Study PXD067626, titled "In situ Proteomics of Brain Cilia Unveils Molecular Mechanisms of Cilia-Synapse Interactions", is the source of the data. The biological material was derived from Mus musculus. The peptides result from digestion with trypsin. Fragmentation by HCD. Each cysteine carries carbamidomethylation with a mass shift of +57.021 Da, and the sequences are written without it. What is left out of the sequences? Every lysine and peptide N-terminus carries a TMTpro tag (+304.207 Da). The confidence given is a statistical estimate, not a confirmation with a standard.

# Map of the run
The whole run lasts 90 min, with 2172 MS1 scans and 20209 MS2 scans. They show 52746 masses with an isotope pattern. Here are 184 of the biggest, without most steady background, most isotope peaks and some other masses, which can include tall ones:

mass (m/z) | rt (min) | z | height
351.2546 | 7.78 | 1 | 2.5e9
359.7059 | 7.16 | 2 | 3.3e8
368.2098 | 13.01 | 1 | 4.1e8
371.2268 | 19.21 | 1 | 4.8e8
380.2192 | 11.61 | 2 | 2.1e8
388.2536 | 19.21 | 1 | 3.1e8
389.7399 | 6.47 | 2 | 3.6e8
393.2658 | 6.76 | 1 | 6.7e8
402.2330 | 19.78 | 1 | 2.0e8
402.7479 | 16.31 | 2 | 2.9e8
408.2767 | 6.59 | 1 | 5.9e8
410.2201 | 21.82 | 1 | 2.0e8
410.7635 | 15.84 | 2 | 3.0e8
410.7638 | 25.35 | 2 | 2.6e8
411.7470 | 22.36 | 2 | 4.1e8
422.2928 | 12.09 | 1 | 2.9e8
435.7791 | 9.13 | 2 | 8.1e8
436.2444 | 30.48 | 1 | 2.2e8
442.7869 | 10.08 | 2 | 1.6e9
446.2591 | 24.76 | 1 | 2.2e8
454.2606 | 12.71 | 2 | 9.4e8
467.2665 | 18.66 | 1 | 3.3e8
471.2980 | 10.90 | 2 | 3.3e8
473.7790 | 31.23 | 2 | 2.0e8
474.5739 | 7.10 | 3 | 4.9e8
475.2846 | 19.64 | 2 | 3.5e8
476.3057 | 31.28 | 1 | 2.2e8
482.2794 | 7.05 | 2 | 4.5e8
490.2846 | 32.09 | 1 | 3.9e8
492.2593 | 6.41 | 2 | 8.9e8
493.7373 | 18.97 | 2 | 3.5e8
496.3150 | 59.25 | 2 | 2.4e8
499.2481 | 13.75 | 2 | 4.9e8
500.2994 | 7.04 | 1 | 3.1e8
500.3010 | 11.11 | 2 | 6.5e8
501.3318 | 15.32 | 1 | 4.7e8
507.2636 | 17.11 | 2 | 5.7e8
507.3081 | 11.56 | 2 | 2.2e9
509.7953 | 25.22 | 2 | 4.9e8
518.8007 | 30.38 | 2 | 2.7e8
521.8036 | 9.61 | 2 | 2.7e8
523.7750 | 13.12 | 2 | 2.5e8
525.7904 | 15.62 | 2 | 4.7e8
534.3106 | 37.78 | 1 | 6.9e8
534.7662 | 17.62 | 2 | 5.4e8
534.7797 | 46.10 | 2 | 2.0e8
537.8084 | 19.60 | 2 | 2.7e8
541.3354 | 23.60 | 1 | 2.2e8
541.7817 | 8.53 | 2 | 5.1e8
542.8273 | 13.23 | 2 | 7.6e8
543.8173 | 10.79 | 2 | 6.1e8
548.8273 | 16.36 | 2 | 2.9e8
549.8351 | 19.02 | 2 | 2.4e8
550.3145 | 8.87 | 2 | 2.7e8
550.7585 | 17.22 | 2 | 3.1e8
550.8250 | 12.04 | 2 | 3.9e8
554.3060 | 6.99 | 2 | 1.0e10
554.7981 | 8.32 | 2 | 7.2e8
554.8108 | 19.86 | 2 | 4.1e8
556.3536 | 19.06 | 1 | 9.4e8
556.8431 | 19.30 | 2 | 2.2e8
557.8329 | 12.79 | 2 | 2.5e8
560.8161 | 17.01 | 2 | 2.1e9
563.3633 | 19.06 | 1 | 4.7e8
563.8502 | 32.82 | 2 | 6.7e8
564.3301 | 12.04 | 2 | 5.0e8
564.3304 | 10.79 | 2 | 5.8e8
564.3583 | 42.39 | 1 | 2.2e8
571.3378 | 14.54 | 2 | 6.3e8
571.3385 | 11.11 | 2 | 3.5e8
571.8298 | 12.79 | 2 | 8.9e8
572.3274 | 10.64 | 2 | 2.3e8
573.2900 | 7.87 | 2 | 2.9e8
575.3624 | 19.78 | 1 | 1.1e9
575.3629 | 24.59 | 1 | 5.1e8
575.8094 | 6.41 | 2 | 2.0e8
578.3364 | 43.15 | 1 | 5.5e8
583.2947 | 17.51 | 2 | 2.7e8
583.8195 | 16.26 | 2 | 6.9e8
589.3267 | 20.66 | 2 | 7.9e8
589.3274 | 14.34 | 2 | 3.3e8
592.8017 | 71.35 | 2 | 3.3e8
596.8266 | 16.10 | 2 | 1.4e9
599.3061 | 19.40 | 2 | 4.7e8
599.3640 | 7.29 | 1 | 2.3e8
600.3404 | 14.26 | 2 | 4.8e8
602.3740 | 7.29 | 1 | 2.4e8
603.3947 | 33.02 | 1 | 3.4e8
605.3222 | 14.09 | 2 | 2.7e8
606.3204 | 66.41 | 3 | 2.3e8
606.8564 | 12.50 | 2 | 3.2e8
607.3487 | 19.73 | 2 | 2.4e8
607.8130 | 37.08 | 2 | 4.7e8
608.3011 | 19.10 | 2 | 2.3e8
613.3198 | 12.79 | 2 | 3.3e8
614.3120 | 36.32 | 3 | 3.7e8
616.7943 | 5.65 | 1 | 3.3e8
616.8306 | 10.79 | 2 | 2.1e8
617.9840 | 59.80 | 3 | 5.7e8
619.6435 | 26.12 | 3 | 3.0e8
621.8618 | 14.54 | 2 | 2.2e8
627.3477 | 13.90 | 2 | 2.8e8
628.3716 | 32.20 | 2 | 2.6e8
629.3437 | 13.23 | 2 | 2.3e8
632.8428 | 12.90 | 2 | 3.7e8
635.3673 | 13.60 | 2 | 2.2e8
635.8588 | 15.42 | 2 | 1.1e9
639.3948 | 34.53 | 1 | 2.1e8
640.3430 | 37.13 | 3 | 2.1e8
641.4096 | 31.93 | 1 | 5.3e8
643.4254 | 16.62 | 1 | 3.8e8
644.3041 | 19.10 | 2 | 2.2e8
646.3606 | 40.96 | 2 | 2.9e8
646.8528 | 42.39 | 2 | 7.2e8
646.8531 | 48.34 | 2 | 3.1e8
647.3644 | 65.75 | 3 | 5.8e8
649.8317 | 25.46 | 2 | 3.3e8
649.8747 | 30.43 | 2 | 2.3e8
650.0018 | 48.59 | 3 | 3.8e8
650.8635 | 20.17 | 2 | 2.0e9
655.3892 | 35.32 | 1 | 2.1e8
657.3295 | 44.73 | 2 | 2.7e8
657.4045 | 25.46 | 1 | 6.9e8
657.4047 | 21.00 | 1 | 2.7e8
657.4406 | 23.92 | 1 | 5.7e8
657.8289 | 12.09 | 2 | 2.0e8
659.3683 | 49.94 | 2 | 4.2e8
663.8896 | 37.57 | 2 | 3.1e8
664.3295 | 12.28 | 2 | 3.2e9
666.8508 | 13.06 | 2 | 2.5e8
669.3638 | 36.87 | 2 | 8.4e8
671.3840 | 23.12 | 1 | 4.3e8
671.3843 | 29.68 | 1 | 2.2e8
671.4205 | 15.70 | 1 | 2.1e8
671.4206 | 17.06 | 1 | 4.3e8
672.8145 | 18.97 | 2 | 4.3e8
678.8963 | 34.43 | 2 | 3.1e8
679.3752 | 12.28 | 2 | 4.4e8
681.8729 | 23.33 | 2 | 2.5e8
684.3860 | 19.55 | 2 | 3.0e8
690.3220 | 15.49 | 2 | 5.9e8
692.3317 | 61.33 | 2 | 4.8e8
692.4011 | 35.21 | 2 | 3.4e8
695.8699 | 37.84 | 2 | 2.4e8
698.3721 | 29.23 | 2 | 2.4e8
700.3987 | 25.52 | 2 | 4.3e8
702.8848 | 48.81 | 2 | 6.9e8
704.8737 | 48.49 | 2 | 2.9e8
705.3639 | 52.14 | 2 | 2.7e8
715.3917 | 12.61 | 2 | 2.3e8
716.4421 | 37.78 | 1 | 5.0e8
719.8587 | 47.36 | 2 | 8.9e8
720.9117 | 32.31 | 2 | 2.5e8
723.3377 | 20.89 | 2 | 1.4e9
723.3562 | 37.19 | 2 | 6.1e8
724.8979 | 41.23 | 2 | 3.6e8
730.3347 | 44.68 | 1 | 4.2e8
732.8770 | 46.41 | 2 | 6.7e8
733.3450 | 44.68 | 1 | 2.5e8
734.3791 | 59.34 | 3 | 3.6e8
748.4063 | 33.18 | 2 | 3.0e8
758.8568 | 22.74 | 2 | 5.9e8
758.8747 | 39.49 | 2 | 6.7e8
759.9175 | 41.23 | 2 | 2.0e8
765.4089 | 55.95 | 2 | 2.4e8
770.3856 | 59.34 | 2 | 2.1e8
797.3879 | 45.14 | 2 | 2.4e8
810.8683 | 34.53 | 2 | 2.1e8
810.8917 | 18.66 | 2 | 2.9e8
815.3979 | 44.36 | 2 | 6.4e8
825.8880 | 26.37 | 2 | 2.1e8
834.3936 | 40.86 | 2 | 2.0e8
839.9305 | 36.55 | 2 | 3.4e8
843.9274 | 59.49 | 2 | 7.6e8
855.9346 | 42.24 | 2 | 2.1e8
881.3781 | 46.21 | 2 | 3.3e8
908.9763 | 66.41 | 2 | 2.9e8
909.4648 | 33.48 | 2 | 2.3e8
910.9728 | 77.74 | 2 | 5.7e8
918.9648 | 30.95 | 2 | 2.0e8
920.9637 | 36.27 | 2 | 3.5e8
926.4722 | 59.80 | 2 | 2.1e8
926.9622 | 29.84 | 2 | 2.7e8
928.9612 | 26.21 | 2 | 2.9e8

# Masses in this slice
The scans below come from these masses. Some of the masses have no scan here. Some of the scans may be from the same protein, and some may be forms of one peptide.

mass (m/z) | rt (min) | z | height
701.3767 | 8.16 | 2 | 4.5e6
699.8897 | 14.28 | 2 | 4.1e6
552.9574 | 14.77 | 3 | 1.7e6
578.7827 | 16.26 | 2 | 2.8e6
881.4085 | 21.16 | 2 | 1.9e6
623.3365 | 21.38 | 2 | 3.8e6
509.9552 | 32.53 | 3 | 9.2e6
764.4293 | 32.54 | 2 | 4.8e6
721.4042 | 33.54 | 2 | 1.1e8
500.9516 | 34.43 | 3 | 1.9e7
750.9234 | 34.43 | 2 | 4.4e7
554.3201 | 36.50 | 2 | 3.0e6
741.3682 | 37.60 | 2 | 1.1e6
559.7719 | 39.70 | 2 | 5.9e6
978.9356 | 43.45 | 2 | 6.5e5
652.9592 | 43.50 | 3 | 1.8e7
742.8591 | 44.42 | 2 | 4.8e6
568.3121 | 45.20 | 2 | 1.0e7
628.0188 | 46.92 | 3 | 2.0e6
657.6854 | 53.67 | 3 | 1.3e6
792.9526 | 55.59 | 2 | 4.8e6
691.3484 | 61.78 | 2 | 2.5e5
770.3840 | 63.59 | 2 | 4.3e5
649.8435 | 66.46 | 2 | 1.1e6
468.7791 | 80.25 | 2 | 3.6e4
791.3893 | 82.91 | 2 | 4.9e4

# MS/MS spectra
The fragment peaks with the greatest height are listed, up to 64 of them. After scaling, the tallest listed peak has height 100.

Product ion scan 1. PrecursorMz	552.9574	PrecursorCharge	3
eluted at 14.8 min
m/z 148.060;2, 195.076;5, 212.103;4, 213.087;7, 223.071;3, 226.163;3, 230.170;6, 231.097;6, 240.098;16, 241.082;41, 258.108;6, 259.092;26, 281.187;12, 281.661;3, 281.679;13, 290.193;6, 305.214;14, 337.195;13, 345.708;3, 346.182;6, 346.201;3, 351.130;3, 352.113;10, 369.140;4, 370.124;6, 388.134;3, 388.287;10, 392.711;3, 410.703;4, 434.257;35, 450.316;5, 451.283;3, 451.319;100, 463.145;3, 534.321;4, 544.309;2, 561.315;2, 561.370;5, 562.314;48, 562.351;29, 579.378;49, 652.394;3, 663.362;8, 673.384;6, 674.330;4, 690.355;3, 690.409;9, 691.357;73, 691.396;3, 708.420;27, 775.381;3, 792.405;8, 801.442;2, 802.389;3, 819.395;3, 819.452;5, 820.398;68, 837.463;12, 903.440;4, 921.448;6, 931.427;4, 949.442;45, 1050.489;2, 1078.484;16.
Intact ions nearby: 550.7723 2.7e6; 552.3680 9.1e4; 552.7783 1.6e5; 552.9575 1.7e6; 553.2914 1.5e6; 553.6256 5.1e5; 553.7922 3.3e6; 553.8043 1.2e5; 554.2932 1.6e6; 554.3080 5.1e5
Candidate sequences:
  EQEEEEQK: 0.99
From: Pinin (Pnn, O35691)
Assigned peaks:
  451.319 y1+
  226.163 y1++
  579.378 y2+
  290.193 y2++
  708.420 y3+
  837.463 y4+
  434.257 b1+
  562.314 b2+
  691.357 b3+
  820.398 b4+
  949.442 b5+
  1078.484 b6+
  561.370 y2-H2O+
  562.351 y2-NH3+
  281.679 y2-NH3++
  690.409 y3-H2O+
  691.396 y3-NH3+
  345.708 y3-H2O++
  346.201 y3-NH3++
  819.452 y4-H2O+
  544.309 b2-H2O+
  674.330 b3-NH3+
  802.389 b4-H2O+
  931.427 b5-H2O+
  534.321 a2+
  663.362 a3+
  792.405 a4+
  921.448 a5+
  1050.489 a6+
  231.097 int. EE-CO
  240.098 int. QE-H2O
  241.082 int. EE-H2O
  258.108 int. QE
  259.092 int. EE
  370.124 int. EEE-H2O
  388.134 int. EEE
  305.214 intact tag

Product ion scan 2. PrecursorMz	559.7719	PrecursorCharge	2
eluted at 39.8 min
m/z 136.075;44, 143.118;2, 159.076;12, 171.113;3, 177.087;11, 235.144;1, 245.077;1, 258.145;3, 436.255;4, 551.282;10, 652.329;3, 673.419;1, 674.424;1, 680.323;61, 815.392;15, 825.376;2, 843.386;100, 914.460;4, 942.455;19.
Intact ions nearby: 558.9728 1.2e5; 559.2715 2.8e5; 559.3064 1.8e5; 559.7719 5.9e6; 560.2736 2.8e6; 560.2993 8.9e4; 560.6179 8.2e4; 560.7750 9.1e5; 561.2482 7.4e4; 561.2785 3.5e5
Candidate sequences:
  MDEYVAS: 0.98
From: S-adenosylhomocysteine hydrolase-like protein 1 (Ahcyl1, Q80SW1) (or a close relative)
Assigned peaks:
  177.087 y2+
  436.255 b1+
  551.282 b2+
  680.323 b3+
  843.386 b4+
  942.455 b5+
  159.076 y2-H2O+
  258.145 y3-H2O+
  825.376 b4-H2O+
  652.329 a3+
  815.392 a4+
  914.460 a5+
  143.118 int. VA-CO
  171.113 int. VA
  245.077 int. DE
  136.075 imm. Y

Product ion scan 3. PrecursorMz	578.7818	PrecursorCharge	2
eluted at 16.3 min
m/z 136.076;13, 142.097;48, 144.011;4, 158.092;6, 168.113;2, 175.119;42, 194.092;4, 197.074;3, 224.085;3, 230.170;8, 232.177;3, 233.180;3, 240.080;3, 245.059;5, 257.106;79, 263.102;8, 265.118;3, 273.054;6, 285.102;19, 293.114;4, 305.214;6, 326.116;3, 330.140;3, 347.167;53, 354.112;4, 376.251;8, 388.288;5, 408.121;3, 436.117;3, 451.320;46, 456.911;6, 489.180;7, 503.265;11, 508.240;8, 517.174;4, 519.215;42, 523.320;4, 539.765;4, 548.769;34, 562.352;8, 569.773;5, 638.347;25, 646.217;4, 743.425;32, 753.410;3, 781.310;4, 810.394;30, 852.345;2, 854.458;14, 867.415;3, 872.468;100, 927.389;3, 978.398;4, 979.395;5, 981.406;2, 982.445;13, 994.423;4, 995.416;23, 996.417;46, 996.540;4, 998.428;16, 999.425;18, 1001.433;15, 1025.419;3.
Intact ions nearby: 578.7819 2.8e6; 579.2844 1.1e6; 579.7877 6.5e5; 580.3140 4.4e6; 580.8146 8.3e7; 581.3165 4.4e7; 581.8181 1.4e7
Candidate sequences:
  AFDGDGDR: 0.98
From: Phosphoglucomutase-1 (Pgm1, Q9D0F9)
Assigned peaks:
  175.119 y1+
  347.167 y3+
  519.215 y5+
  781.310 y7+
  376.251 b1+
  523.320 b2+
  638.347 b3+
  810.394 b5+
  867.415 b6+
  982.445 b7+
  158.092 y1-NH3+
  330.140 y3-NH3+
  569.773 prec-H2O++
  305.214 intact tag

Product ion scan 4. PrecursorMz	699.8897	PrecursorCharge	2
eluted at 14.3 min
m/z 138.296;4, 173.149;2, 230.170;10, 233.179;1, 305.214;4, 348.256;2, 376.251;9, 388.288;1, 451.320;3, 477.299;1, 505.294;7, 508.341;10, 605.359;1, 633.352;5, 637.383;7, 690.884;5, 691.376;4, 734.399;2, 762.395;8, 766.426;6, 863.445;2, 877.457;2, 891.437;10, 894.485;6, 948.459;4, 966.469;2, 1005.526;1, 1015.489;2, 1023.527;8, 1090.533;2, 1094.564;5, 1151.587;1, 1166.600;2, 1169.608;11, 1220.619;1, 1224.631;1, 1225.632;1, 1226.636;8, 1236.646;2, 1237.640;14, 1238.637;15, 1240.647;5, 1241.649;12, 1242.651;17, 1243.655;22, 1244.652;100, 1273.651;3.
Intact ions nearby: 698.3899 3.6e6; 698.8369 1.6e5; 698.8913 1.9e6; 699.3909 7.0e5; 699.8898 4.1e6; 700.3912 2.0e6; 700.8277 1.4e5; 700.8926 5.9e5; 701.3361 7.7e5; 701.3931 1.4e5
Candidate sequences:
  AEQEEGK: 0.99
From: Pinin (Pnn, O35691)
Assigned peaks:
  451.320 y1+
  508.341 y2+
  637.383 y3+
  766.426 y4+
  894.485 y5+
  1023.527 y6+
  376.251 b1+
  505.294 b2+
  633.352 b3+
  762.395 b4+
  891.437 b5+
  948.459 b6+
  877.457 y5-NH3+
  1005.526 y6-H2O+
  348.256 a1+
  477.299 a2+
  605.359 a3+
  734.399 a4+
  863.445 a5+
  690.884 prec-H2O++
  691.376 prec-NH3++
  305.214 intact tag

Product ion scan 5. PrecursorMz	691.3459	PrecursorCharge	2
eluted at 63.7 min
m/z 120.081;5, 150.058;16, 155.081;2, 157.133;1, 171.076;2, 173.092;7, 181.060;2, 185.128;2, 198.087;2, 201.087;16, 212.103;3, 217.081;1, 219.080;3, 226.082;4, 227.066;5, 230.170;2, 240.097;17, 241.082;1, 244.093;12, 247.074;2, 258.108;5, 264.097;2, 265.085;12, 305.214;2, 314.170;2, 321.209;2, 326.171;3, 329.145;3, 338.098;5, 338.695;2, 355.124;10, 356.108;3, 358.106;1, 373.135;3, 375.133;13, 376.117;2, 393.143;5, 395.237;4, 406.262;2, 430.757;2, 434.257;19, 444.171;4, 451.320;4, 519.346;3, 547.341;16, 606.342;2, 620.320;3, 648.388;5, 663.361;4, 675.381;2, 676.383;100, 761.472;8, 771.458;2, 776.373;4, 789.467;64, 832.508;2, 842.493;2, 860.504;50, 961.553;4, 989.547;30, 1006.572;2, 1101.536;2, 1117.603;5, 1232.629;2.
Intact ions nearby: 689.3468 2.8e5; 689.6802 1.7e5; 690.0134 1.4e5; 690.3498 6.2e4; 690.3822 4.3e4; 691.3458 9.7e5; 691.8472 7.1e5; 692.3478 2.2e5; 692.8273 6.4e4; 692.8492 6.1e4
Candidate sequences:
  EIEIAEQDM: 0.99
From: S-adenosylhomocysteine hydrolase-like protein 1 (Ahcyl1, Q80SW1)
Assigned peaks:
  150.058 y1+
  265.085 y2+
  393.143 y3+
  434.257 b1+
  547.341 b2+
  676.383 b3+
  789.467 b4+
  860.504 b5+
  989.547 b6+
  1117.603 b7+
  1232.629 b8+
  247.074 y2-H2O+
  375.133 y3-H2O+
  376.117 y3-NH3+
  771.458 b4-H2O+
  842.493 b5-H2O+
  406.262 a1+
  519.346 a2+
  648.388 a3+
  761.472 a4+
  832.508 a5+
  961.553 a6+
  157.133 int. IA-CO
  173.092 int. AE-CO
  185.128 int. IA
  201.087 int. AE
  240.097 int. EQ-H2O
  244.093 int. QD
  258.108 int. EQ
  314.170 int. EIA
  329.145 int. AEQ
  355.124 int. EQD-H2O
  373.135 int. EQD
  444.171 int. AEQD
  305.214 intact tag

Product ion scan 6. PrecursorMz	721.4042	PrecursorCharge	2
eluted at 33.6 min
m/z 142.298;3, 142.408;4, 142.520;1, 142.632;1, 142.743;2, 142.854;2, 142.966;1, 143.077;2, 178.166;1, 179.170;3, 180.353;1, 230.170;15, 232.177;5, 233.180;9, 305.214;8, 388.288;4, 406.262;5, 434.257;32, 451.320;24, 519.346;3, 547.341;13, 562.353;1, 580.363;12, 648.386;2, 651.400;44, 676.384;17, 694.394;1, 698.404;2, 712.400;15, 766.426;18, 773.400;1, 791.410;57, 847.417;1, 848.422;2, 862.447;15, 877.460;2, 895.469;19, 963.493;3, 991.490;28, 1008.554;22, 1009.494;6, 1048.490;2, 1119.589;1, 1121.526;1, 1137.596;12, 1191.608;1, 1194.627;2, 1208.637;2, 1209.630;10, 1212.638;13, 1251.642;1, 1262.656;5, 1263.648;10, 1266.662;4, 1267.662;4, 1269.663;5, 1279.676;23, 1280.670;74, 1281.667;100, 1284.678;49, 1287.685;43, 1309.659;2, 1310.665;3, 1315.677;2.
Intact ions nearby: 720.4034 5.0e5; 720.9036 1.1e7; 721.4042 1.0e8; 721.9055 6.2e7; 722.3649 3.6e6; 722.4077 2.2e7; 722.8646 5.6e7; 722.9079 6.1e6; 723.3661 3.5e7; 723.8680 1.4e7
Candidate sequences:
  ELEDAEK: 0.65
  EIEDAEK: 0.30
The sequence fits with Ile and with Leu.
From: S-adenosylhomocysteine hydrolase-like protein 1 (Ahcyl1, Q80SW1) (or a close relative)
Assigned peaks under the best match:
  451.320 y1+
  580.363 y2+
  651.400 y3+
  766.426 y4+
  895.469 y5+
  1008.554 y6+
  434.257 b1+
  547.341 b2+
  676.384 b3+
  791.410 b4+
  862.447 b5+
  991.490 b6+
  562.353 y2-H2O+
  877.460 y5-H2O+
  773.400 b4-H2O+
  406.262 a1+
  519.346 a2+
  648.386 a3+
  963.493 a6+
  712.400 prec-H2O++
  305.214 intact tag

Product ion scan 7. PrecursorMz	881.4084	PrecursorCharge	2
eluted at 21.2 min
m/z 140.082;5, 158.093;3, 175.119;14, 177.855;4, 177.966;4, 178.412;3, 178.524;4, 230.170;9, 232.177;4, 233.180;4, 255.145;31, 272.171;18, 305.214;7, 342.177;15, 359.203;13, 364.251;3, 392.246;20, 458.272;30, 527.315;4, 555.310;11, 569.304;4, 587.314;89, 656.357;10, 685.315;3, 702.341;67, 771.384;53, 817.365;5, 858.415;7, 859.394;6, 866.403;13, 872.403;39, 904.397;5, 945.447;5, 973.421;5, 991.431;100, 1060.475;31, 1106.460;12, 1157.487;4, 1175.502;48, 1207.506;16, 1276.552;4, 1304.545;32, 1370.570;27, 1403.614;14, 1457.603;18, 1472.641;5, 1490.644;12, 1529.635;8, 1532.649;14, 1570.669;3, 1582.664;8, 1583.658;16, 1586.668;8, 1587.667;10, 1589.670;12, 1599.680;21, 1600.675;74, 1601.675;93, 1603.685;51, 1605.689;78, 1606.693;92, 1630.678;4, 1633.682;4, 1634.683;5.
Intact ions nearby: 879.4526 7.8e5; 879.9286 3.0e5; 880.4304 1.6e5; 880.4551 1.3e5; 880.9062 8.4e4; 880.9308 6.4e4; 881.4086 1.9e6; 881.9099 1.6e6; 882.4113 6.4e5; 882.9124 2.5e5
Candidate sequences:
  SYTDSSDDEVSPR: 0.99
From: S-adenosylhomocysteine hydrolase-like protein 1 (Ahcyl1, Q80SW1)
Assigned peaks:
  175.119 y1+
  272.171 y2+
  359.203 y3+
  458.272 y4+
  587.314 y5+
  702.341 y6+
  817.365 y7+
  904.397 y8+
  991.431 y9+
  1106.460 y10+
  1207.506 y11+
  1370.570 y12+
  392.246 b1+
  555.310 b2+
  656.357 b3+
  771.384 b4+
  858.415 b5+
  945.447 b6+
  1060.475 b7+
  1175.502 b8+
  1304.545 b9+
  1403.614 b10+
  1490.644 b11+
  158.093 y1-NH3+
  255.145 y2-NH3+
  342.177 y3-NH3+
  569.304 y5-H2O+
  685.315 y6-NH3+
  973.421 y9-H2O+
  1157.487 b8-H2O+
  1472.641 b11-H2O+
  364.251 a1+
  527.315 a2+
  1276.552 a9+
  872.403 prec-H2O++
  305.214 intact tag

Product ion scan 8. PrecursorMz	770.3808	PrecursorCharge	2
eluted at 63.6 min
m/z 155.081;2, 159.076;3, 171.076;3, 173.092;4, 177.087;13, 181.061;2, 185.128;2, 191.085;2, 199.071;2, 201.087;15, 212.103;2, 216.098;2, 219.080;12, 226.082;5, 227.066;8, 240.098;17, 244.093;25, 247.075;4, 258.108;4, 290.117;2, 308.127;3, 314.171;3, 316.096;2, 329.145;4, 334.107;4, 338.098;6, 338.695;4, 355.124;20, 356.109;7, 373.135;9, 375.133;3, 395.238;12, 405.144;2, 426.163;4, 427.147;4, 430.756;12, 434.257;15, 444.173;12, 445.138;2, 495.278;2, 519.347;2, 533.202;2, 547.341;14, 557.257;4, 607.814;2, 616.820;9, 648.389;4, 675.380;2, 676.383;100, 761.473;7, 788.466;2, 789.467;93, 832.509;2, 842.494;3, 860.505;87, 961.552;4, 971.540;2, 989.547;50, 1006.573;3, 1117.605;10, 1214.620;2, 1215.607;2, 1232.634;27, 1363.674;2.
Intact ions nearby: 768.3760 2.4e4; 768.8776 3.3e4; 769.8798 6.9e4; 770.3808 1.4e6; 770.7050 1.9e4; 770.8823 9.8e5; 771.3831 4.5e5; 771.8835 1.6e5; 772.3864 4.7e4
Compared with scan 5, this peptide measures about 158.07 Da heavier. The peaks in common include scan 5's b1+, b2+, b3+, b4+, b5+, b6+, b7+ and b8+. Shifted by that mass: that scan's y1+ to 308.127 (y3+ here).
Candidate sequences:
  EIEIAEQDMSA: 0.99
From: S-adenosylhomocysteine hydrolase-like protein 1 (Ahcyl1, Q80SW1)
Assigned peaks:
  177.087 y2+
  308.127 y3+
  434.257 b1+
  547.341 b2+
  676.383 b3+
  789.467 b4+
  860.505 b5+
  989.547 b6+
  1117.605 b7+
  1232.634 b8+
  1363.674 b9+
  159.076 y2-H2O+
  290.117 y3-H2O+
  405.144 y4-H2O+
  533.202 y5-H2O+
  842.494 b5-H2O+
  971.540 b6-H2O+
  1214.620 b8-H2O+
  1215.607 b8-NH3+
  519.347 a2+
  648.389 a3+
  761.473 a4+
  832.509 a5+
  961.552 a6+
  173.092 int. AE-CO
  185.128 int. IA
  191.085 int. MS-CO
  201.087 int. AE
  216.098 int. QD-CO
  219.080 int. MS
  240.098 int. EQ-H2O
  244.093 int. QD
  247.075 int. DM
  258.108 int. EQ
  314.171 int. EIA
  316.096 int. DMS-H2O
  329.145 int. AEQ
  334.107 int. DMS
  355.124 int. EQD-H2O
  373.135 int. EQD
  375.133 int. QDM
  444.173 int. AEQD

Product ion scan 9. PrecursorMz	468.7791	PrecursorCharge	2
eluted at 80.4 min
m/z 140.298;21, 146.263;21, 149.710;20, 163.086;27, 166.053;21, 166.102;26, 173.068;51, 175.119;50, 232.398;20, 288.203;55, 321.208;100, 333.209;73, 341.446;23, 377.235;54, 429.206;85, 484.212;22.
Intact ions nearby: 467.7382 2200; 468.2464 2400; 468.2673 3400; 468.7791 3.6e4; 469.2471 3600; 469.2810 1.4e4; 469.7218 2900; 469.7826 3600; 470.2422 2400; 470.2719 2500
Candidate sequences: unidentified

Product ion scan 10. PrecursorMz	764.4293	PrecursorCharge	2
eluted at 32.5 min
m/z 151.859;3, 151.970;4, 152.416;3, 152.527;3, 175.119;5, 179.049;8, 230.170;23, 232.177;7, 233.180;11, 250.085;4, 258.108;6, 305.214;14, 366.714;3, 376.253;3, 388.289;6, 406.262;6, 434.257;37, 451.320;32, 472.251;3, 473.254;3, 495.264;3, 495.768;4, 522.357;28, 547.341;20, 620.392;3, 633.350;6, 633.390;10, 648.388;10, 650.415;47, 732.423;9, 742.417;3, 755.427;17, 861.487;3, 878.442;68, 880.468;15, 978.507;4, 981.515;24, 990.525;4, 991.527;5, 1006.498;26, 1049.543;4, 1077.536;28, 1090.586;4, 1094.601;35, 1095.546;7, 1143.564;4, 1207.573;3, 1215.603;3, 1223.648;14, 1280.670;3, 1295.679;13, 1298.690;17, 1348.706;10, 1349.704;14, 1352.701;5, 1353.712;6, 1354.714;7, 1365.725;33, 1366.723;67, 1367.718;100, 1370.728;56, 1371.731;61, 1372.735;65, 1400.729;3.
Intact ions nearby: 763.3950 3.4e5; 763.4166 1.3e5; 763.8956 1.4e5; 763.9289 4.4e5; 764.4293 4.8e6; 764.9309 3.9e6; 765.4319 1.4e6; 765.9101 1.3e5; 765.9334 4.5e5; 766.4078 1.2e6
Candidate sequences:
  ELTDDQAK: 0.98
From: S-adenosylhomocysteine hydrolase-like protein 1 (Ahcyl1, Q80SW1)
Assigned peaks:
  451.320 y1+
  522.357 y2+
  650.415 y3+
  880.468 y5+
  981.515 y6+
  1094.601 y7+
  434.257 b1+
  547.341 b2+
  648.388 b3+
  878.442 b5+
  1006.498 b6+
  1077.536 b7+
  633.390 y3-NH3+
  406.262 a1+
  620.392 a3+
  978.507 a6+
  1049.543 a7+
  755.427 prec-H2O++
  305.214 intact tag

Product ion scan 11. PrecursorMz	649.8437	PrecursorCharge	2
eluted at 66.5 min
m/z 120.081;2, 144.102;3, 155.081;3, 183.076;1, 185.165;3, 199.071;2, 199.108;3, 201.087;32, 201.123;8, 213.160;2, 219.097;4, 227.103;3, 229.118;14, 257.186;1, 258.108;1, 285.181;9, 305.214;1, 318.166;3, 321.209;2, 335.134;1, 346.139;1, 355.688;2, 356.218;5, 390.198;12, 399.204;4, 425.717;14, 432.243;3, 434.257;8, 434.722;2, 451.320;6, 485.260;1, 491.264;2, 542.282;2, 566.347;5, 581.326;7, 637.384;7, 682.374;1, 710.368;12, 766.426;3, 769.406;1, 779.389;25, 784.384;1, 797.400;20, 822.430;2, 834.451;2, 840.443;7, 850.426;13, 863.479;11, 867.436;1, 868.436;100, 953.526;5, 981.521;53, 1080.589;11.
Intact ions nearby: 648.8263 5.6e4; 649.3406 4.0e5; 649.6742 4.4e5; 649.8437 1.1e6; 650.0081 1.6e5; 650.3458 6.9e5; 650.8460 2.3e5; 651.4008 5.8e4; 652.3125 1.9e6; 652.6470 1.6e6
Candidate sequences:
  EFESAIVEA: 0.99
From: Spliceosome associated factor 3, U4/U6 recycling protein (Sart3, Q9JLI8)
Assigned peaks:
  219.097 y2+
  318.166 y3+
  434.257 b1+
  581.326 b2+
  710.368 b3+
  797.400 b4+
  868.436 b5+
  981.521 b6+
  1080.589 b7+
  201.087 y2-H2O+
  779.389 b4-H2O+
  850.426 b5-H2O+
  682.374 a3+
  769.406 a4+
  840.443 a5+
  953.526 a6+
  185.165 int. IV-CO
  201.123 int. VE-CO
  213.160 int. IV
  229.118 int. VE
  120.081 imm. F
  305.214 intact tag

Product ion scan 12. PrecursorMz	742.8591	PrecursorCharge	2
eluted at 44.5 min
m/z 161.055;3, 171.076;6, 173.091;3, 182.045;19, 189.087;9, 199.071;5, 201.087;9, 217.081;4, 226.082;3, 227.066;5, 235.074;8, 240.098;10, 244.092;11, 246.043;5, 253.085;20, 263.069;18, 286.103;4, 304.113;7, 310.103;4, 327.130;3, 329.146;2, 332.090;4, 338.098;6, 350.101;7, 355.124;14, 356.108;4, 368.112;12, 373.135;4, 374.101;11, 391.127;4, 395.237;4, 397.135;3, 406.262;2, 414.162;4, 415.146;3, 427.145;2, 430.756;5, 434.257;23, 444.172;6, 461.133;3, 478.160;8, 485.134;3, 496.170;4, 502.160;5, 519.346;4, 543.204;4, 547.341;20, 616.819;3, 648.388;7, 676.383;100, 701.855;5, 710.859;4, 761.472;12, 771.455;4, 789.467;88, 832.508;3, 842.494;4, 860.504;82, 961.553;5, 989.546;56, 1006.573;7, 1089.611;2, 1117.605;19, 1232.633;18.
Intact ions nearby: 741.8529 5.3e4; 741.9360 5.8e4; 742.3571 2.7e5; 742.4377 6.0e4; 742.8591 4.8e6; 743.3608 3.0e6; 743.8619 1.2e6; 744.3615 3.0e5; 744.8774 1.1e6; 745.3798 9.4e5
Compared with scan 8, this peptide measures about 55.04 Da lighter. Recurring here: scan 8's b1+, b2+, b3+, b4+, b5+, b6+, b7+ and b8+. Moved by the same mass: scan 8's y3+ to 253.085 (y2+ here).
Candidate sequences:
  EIEIAEQDM(ox)S: 0.99
From: S-adenosylhomocysteine hydrolase-like protein 1 (Ahcyl1, Q80SW1)
Assigned peaks:
  253.085 y2+
  368.112 y3+
  496.170 y4+
  434.257 b1+
  547.341 b2+
  676.383 b3+
  789.467 b4+
  860.504 b5+
  989.546 b6+
  1117.605 b7+
  1232.633 b8+
  189.087 y2-CH4SO+
  235.074 y2-H2O+
  304.113 y3-CH4SO+
  350.101 y3-H2O+
  478.160 y4-H2O+
  771.455 b4-H2O+
  842.494 b5-H2O+
  406.262 a1+
  519.346 a2+
  648.388 a3+
  761.472 a4+
  832.508 a5+
  961.553 a6+
  1089.611 a7+
  710.859 prec-CH4SO++
  173.091 int. AE-CO
  201.087 int. AE
  244.092 int. QD
  263.069 int. DM(ox)
  329.146 int. AEQ
  355.124 int. EQD-H2O
  373.135 int. EQD
  391.127 int. QDM(ox)
  444.172 int. AEQD

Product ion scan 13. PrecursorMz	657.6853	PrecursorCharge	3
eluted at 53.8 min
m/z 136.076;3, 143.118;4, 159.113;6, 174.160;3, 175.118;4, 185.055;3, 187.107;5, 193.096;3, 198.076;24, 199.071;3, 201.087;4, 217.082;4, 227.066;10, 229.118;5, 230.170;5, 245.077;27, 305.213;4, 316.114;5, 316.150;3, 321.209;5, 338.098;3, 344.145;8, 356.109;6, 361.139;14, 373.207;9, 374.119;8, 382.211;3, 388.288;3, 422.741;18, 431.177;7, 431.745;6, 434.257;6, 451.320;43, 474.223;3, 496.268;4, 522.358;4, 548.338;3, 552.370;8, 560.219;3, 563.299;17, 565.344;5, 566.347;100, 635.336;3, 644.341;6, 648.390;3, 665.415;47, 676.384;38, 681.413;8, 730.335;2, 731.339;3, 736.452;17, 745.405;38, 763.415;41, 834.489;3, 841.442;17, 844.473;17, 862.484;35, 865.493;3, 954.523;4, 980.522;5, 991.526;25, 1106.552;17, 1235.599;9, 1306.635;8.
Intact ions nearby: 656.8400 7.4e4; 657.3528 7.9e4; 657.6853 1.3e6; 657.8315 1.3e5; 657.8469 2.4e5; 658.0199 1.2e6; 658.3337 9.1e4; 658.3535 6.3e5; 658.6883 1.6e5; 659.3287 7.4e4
Candidate sequences:
  EEISVEDEAVDK: 0.99
From: Neutral alpha-glucosidase C (Ganc, Q8BVW0)
Assigned peaks:
  451.320 y1+
  566.347 y2+
  665.415 y3+
  736.452 y4+
  865.493 y5+
  980.522 y6+
  434.257 b1+
  563.299 b2+
  676.384 b3+
  763.415 b4+
  862.484 b5+
  991.526 b6+
  1106.552 b7+
  1235.599 b8+
  1306.635 b9+
  548.338 y2-H2O+
  745.405 b4-H2O+
  844.473 b5-H2O+
  648.390 a3+
  834.489 a5+
  159.113 int. SV-CO
  187.107 int. SV
  201.087 int. EA
  217.082 int. ED-CO
  227.066 int. ED-H2O
  229.118 int. VE
  245.077 int. ED
  316.114 int. DEA
  316.150 int. SVE
  344.145 int. VED
  356.109 int. EDE-H2O
  374.119 int. EDE
  431.177 int. SVED
  305.213 intact tag

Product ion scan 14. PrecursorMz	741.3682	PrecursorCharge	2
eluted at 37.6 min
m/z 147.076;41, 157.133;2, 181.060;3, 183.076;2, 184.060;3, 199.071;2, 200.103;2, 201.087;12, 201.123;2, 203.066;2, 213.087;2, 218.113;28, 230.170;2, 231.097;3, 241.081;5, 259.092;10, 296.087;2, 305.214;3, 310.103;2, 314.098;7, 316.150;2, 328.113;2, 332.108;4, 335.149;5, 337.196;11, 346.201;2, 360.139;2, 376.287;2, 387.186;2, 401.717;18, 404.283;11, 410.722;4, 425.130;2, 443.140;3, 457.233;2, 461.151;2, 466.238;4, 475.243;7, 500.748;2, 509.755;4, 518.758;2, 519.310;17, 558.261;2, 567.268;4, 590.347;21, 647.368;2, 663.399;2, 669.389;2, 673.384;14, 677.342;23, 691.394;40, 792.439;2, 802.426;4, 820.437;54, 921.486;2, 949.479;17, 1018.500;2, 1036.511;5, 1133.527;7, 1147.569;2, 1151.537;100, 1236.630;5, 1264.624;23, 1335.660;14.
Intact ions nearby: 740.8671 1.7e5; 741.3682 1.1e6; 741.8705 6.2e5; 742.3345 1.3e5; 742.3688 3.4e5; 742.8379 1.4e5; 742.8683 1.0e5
Candidate sequences:
  VDATEESDLAQ: 0.99
From: Protein disulfide-isomerase (P4hb, P09103)
Assigned peaks:
  147.076 y1+
  218.113 y2+
  404.283 b1+
  519.310 b2+
  590.347 b3+
  691.394 b4+
  820.437 b5+
  949.479 b6+
  1036.511 b7+
  1151.537 b8+
  1264.624 b9+
  1335.660 b10+
  200.103 y2-H2O+
  201.087 y2-NH3+
  673.384 b4-H2O+
  802.426 b5-H2O+
  1018.500 b7-H2O+
  1133.527 b8-H2O+
  376.287 a1+
  663.399 a4+
  792.439 a5+
  921.486 a6+
  1236.630 a9+
  203.066 int. SD
  213.087 int. TE-H2O
  231.097 int. TE
  241.081 int. EE-H2O
  259.092 int. EE
  314.098 int. ESD-H2O
  316.150 int. SDL
  332.108 int. ESD
  360.139 int. TEE
  387.186 int. SDLA
  461.151 int. EESD
  305.214 intact tag

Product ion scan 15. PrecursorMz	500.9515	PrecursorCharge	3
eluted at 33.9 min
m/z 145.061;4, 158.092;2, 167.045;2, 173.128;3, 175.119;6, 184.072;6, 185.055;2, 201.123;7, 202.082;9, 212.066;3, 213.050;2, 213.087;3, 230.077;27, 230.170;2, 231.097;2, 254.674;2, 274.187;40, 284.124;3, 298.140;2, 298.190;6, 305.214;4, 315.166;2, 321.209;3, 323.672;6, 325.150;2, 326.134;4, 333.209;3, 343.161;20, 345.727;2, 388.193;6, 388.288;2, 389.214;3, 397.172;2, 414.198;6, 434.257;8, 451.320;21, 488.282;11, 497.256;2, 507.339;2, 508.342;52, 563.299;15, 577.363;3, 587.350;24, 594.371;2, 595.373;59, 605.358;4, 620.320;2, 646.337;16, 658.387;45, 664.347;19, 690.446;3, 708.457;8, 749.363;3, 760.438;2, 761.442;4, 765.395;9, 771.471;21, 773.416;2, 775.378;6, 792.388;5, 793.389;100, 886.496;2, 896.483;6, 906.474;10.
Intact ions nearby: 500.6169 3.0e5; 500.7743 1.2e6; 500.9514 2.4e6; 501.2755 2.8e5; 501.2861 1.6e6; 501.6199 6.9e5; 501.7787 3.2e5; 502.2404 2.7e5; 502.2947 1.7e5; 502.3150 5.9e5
Candidate sequences:
  EETELSGK: 0.99
From: Spliceosome associated factor 3, U4/U6 recycling protein (Sart3, Q9JLI8)
Assigned peaks:
  451.320 y1+
  508.342 y2+
  254.674 y2++
  595.373 y3+
  298.190 y3++
  708.457 y4+
  434.257 b1+
  563.299 b2+
  664.347 b3+
  793.389 b4+
  906.474 b5+
  577.363 y3-H2O+
  690.446 y4-H2O+
  345.727 y4-H2O++
  646.337 b3-H2O+
  775.378 b4-H2O+
  765.395 a4+
  145.061 int. SG
  173.128 int. LS-CO
  201.123 int. LS
  213.087 int. ET-H2O
  231.097 int. ET
  305.214 intact tag

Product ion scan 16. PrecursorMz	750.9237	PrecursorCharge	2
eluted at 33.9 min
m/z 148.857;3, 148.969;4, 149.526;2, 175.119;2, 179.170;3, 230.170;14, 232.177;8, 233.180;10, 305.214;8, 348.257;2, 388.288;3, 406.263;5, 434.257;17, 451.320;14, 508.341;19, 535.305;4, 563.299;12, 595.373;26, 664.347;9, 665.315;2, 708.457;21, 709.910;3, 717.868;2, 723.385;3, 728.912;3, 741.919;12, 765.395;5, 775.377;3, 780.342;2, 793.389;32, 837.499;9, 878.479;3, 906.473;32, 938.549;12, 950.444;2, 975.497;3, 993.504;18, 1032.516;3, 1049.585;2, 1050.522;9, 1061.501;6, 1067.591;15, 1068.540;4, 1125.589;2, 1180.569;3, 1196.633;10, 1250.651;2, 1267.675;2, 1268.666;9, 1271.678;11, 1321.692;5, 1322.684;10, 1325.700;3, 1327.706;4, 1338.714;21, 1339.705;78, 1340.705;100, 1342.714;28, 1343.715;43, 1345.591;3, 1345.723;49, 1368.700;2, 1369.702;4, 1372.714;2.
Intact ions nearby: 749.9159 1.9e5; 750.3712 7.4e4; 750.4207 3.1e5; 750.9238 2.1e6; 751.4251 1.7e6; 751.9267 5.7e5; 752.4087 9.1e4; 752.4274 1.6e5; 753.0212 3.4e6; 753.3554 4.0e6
The same neutral mass as scan 15, at another charge and at about the same time. Shared peaks include that scan's b2+, b3+, b4+, b5+, y1+, y2+, y3+ and y4+.
Candidate sequences:
  EETELSGK: 0.99
From: Spliceosome associated factor 3, U4/U6 recycling protein (Sart3, Q9JLI8)
Assigned peaks:
  451.320 y1+
  508.341 y2+
  595.373 y3+
  708.457 y4+
  837.499 y5+
  938.549 y6+
  1067.591 y7+
  434.257 b1+
  563.299 b2+
  664.347 b3+
  793.389 b4+
  906.473 b5+
  993.504 b6+
  1050.522 b7+
  1049.585 y7-H2O+
  775.377 b4-H2O+
  975.497 b6-H2O+
  1032.516 b7-H2O+
  406.263 a1+
  535.305 a2+
  765.395 a4+
  878.479 a5+
  741.919 prec-H2O++
  305.214 intact tag

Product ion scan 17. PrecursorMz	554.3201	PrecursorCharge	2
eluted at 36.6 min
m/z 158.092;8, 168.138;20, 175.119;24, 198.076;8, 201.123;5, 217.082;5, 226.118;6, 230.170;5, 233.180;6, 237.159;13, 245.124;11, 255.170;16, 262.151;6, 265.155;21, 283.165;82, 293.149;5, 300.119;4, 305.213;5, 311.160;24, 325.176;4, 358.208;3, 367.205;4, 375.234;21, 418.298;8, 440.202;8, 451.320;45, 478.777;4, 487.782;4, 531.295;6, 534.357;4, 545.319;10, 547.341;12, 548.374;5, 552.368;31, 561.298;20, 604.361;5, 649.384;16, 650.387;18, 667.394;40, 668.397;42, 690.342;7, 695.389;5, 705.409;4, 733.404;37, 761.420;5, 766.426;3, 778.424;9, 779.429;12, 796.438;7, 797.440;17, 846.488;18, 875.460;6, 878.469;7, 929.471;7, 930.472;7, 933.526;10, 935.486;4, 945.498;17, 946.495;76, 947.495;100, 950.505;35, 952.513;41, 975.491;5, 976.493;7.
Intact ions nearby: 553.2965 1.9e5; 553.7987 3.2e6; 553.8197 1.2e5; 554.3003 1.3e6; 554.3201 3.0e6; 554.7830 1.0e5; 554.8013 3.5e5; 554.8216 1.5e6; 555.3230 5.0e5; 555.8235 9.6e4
Candidate sequences:
  LEGELSR: 0.95
From: Spliceosome associated factor 3, U4/U6 recycling protein (Sart3, Q9JLI8) (or a close relative)
Assigned peaks:
  175.119 y1+
  262.151 y2+
  375.234 y3+
  561.298 y5+
  690.342 y6+
  418.298 b1+
  547.341 b2+
  604.361 b3+
  733.404 b4+
  846.488 b5+
  933.526 b6+
  158.092 y1-NH3+
  245.124 y2-NH3+
  358.208 y3-NH3+
  705.409 a4+
  545.319 prec-H2O++
  305.213 intact tag

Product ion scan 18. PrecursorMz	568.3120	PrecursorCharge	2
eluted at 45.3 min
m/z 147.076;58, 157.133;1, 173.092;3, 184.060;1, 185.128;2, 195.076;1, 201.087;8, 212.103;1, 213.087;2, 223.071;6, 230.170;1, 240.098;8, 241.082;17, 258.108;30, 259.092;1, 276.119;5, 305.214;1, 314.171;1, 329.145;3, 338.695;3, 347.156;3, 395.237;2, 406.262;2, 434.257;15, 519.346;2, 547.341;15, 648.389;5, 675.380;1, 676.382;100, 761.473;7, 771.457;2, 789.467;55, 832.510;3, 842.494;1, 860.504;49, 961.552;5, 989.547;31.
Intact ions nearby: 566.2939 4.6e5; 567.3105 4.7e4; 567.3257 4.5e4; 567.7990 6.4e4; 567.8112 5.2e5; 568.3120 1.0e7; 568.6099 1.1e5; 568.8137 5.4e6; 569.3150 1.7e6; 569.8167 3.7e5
Relative to scan 5, the neutral mass is about 246.07 Da lighter. Recurring here: scan 5's b1+, b2+, b3+, b4+, b5+ and b6+. Moved by the same mass: that scan's y3+ to 147.076 (y1+ here).
Candidate sequences:
  EIEIAEQ: 0.99
From: S-adenosylhomocysteine hydrolase-like protein 1 (Ahcyl1, Q80SW1) (or a close relative)
Assigned peaks:
  147.076 y1+
  276.119 y2+
  347.156 y3+
  434.257 b1+
  547.341 b2+
  676.382 b3+
  789.467 b4+
  860.504 b5+
  989.547 b6+
  258.108 y2-H2O+
  259.092 y2-NH3+
  329.145 y3-H2O+
  771.457 b4-H2O+
  842.494 b5-H2O+
  406.262 a1+
  519.346 a2+
  648.389 a3+
  761.473 a4+
  832.510 a5+
  961.552 a6+
  157.133 int. IA-CO
  173.092 int. AE-CO
  185.128 int. IA
  201.087 int. AE
  314.171 int. EIA
  305.214 intact tag

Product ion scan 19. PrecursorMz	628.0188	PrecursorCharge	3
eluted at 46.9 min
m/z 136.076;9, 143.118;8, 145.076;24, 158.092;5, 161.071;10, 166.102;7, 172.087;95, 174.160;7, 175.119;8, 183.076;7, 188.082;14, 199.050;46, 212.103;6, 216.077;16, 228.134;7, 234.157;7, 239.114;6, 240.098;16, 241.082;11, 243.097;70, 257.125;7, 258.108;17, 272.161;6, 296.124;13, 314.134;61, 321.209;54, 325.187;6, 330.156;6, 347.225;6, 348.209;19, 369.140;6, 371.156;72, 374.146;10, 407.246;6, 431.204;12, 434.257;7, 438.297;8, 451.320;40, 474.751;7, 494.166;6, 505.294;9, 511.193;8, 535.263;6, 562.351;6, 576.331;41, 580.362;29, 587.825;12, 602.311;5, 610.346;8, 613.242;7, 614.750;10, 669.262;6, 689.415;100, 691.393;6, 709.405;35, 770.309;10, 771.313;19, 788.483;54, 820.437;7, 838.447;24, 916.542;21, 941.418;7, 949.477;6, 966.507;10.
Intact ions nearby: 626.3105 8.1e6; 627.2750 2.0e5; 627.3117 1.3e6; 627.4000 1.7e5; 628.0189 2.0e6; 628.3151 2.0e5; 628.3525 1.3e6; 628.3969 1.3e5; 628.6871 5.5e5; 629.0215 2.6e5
Candidate sequences:
  EAALVQQEEEK: 0.99
From: Spliceosome associated factor 3, U4/U6 recycling protein (Sart3, Q9JLI8)
Assigned peaks:
  451.320 y1+
  580.362 y2+
  709.405 y3+
  838.447 y4+
  966.507 y5+
  434.257 b1+
  505.294 b2+
  576.331 b3+
  689.415 b4+
  788.483 b5+
  916.542 b6+
  562.351 y2-H2O+
  691.393 y3-H2O+
  820.437 y4-H2O+
  949.477 y5-NH3+
  474.751 y5-H2O++

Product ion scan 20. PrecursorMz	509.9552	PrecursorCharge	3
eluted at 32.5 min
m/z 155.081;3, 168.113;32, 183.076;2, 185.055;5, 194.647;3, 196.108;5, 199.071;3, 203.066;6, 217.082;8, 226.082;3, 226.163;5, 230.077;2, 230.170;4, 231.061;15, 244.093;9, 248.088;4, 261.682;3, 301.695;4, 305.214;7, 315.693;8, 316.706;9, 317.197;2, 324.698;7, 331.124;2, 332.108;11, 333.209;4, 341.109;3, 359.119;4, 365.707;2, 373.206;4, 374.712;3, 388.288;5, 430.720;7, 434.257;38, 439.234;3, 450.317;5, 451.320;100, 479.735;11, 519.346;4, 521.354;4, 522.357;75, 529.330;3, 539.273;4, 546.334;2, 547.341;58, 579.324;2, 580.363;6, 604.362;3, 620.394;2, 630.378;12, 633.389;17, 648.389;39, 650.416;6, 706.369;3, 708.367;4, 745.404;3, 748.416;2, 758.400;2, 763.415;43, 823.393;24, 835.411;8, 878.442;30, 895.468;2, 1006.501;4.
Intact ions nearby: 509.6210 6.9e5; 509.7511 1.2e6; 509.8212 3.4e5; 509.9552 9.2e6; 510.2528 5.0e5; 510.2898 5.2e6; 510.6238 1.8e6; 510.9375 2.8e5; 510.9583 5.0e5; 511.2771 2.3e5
The same neutral mass as scan 10, at another charge and at about the same time. The peaks in common include that scan's b1+, b2+, b3+, b5+, b6+, y1+, y2+ and y3+.
Candidate sequences:
  ELTDDQAK: 0.99
From: S-adenosylhomocysteine hydrolase-like protein 1 (Ahcyl1, Q80SW1)
Assigned peaks:
  451.320 y1+
  226.163 y1++
  522.357 y2+
  261.682 y2++
  650.416 y3+
  434.257 b1+
  547.341 b2+
  648.389 b3+
  763.415 b4+
  878.442 b5+
  1006.501 b6+
  633.389 y3-NH3+
  317.197 y3-NH3++
  748.416 y4-NH3+
  374.712 y4-NH3++
  529.330 b2-H2O+
  630.378 b3-H2O+
  745.404 b4-H2O+
  519.346 a2+
  620.394 a3+
  199.071 int. TD-H2O
  203.066 int. DD-CO
  217.082 int. TD
  231.061 int. DD
  244.093 int. DQ
  332.108 int. TDD
  359.119 int. DDQ
  305.214 intact tag

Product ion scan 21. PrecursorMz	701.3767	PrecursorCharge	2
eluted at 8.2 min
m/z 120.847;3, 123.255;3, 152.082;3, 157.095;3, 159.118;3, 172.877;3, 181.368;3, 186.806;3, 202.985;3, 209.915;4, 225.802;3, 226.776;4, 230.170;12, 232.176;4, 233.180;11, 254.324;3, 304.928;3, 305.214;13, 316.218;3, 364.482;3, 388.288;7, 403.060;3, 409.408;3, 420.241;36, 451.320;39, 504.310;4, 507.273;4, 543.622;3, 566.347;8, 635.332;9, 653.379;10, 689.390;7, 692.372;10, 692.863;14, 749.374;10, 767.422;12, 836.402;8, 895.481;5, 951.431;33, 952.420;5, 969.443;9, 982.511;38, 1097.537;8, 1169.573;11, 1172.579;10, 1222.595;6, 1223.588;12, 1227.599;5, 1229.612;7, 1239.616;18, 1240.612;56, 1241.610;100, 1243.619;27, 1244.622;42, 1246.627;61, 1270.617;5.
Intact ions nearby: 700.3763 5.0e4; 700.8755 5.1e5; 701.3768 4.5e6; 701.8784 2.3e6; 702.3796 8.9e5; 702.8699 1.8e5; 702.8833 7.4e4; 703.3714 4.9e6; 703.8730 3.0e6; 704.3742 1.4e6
Candidate sequences:
  DSQNSDK: 0.99
From: Vacuolar protein sorting-associated protein 11 homolog (Vps11, Q91W86)
Assigned peaks:
  451.320 y1+
  566.347 y2+
  653.379 y3+
  767.422 y4+
  895.481 y5+
  982.511 y6+
  420.241 b1+
  507.273 b2+
  635.332 b3+
  749.374 b4+
  836.402 b5+
  951.431 b6+
  692.372 prec-H2O++
  692.863 prec-NH3++
  305.214 intact tag

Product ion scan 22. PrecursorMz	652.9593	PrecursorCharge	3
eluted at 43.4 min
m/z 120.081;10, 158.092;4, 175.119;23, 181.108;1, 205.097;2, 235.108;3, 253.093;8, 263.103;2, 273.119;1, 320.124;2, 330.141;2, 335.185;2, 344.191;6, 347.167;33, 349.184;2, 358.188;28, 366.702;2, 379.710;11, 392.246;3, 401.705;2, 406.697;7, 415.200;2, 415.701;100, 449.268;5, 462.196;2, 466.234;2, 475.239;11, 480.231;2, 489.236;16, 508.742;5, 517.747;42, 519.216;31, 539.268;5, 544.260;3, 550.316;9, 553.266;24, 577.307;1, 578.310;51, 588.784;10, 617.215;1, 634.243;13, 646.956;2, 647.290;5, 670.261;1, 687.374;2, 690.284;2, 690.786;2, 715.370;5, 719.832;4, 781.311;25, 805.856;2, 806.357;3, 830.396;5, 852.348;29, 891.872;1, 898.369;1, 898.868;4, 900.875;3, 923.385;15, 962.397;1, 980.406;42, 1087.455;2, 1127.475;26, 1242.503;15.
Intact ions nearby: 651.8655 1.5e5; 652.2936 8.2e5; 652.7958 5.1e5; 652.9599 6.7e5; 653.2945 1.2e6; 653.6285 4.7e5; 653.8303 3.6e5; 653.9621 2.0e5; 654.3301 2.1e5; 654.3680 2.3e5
Relative to scan 3, this peptide measures about 800.31 Da heavier. Recurring here: scan 3's y1+, y3+, y5+ and y7+.
Candidate sequences:
  SGEHDFGAAFDGDGDR: 0.99
From: Phosphoglucomutase-1 (Pgm1, Q9D0F9)
Assigned peaks:
  175.119 y1+
  347.167 y3+
  462.196 y4+
  519.216 y5+
  634.243 y6+
  781.311 y7+
  852.348 y8+
  923.385 y9+
  980.406 y10+
  1127.475 y11+
  1242.503 y12+
  690.284 y13++
  392.246 b1+
  449.268 b2+
  578.310 b3+
  715.370 b4+
  358.188 b4++
  830.396 b5+
  415.701 b5++
  489.236 b6++
  517.747 b7++
  553.266 b8++
  588.784 b9++
  719.832 b11++
  805.856 b13++
  891.872 b15++
  158.092 y1-NH3+
  273.119 y2-NH3+
  330.141 y3-NH3+
  617.215 y6-NH3+
  962.397 y10-H2O+
  349.184 b4-H2O++
  406.697 b5-H2O++
  480.231 b6-H2O++
  508.742 b7-H2O++
  544.260 b8-H2O++
  550.316 a3+
  687.374 a4+
  646.956 prec-H2O+++
  647.290 prec-NH3+++
  205.097 int. FG
  235.108 int. DF-CO
  253.093 int. HD
  263.103 int. DF
  320.124 int. DFG
  120.081 imm. F
  690.786 y13++ 13C
  806.357 b13++ 13C

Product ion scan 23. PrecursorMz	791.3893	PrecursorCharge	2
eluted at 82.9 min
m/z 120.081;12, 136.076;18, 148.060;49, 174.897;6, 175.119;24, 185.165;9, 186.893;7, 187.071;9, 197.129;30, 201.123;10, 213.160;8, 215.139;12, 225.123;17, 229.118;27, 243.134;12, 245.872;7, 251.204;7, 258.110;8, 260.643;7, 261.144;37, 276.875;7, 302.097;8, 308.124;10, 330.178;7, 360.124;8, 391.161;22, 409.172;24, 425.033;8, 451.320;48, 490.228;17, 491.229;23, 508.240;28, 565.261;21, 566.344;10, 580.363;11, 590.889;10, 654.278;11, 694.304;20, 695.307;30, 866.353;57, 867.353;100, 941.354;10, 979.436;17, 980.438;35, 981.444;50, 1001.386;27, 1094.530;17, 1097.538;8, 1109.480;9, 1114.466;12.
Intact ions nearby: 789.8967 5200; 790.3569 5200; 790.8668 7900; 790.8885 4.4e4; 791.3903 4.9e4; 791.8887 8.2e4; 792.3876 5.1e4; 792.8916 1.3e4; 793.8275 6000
Candidate sequences: unknown

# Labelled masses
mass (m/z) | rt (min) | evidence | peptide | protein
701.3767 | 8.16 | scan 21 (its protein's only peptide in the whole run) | DSQNSDK | Vps11 (rests on one peptide)
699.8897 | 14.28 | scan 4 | AEQEEGK | Pnn
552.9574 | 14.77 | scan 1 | EQEEEEQK | Pnn
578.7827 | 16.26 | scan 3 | AFDGDGDR | Pgm1
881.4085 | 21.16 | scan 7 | SYTDSSDDEVSPR | Ahcyl1
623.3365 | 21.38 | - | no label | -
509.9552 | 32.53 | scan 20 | ELTDDQAK | Ahcyl1
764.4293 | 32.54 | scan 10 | ELTDDQAK | Ahcyl1
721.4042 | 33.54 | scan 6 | ELEDAEK (I or L uncertain) | Ahcyl1 (or a close relative)
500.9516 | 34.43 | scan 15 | EETELSGK | Sart3
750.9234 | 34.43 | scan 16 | EETELSGK | Sart3
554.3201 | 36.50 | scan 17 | LEGELSR | Sart3 (or a close relative)
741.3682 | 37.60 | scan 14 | VDATEESDLAQ | P4hb
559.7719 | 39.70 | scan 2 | MDEYVAS | Ahcyl1 (or a close relative)
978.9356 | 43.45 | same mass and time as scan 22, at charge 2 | SGEHDFGAAFDGDGDR | Pgm1
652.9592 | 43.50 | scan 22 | SGEHDFGAAFDGDGDR | Pgm1
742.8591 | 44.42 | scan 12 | EIEIAEQDM(ox)S | Ahcyl1
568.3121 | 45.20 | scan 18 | EIEIAEQ | Ahcyl1 (or a close relative)
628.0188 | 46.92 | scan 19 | EAALVQQEEEK | Sart3
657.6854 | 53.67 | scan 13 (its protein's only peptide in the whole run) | EEISVEDEAVDK | Ganc (rests on one peptide)
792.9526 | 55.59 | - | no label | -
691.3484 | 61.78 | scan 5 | EIEIAEQDM | Ahcyl1
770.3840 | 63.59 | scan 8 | EIEIAEQDMSA | Ahcyl1
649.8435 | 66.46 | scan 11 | EFESAIVEA | Sart3
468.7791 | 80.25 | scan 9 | no label | -
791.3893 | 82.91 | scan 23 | no label | -

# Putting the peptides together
- Scans 1 and 4: 2 peptides of Pinin (Pnn, O35691). These scans cover residues 304-310 and 351-358 of its 725 residues.
- Scans 2, 5, 6, 7, 8, 10, 12, 18 and 20: 8 peptides of S-adenosylhomocysteine hydrolase-like protein 1 (Ahcyl1, Q80SW1). These scans cover residues 21-27, 80-92, 119-129, 488-494 and 506-513 of its 530 residues. 3 of the peptides could also come from a close relative.
- Scans 3 and 22: 2 peptides of Phosphoglucomutase-1 (Pgm1, Q9D0F9). These scans cover residues 278-293 of its 562 residues.
- Scans 11, 15, 16, 17 and 19: 4 peptides of Spliceosome associated factor 3, U4/U6 recycling protein (Sart3, Q9JLI8). These scans cover residues 125-131, 234-242, 588-598 and 662-669 of its 962 residues. 1 of the peptides could also come from a close relative.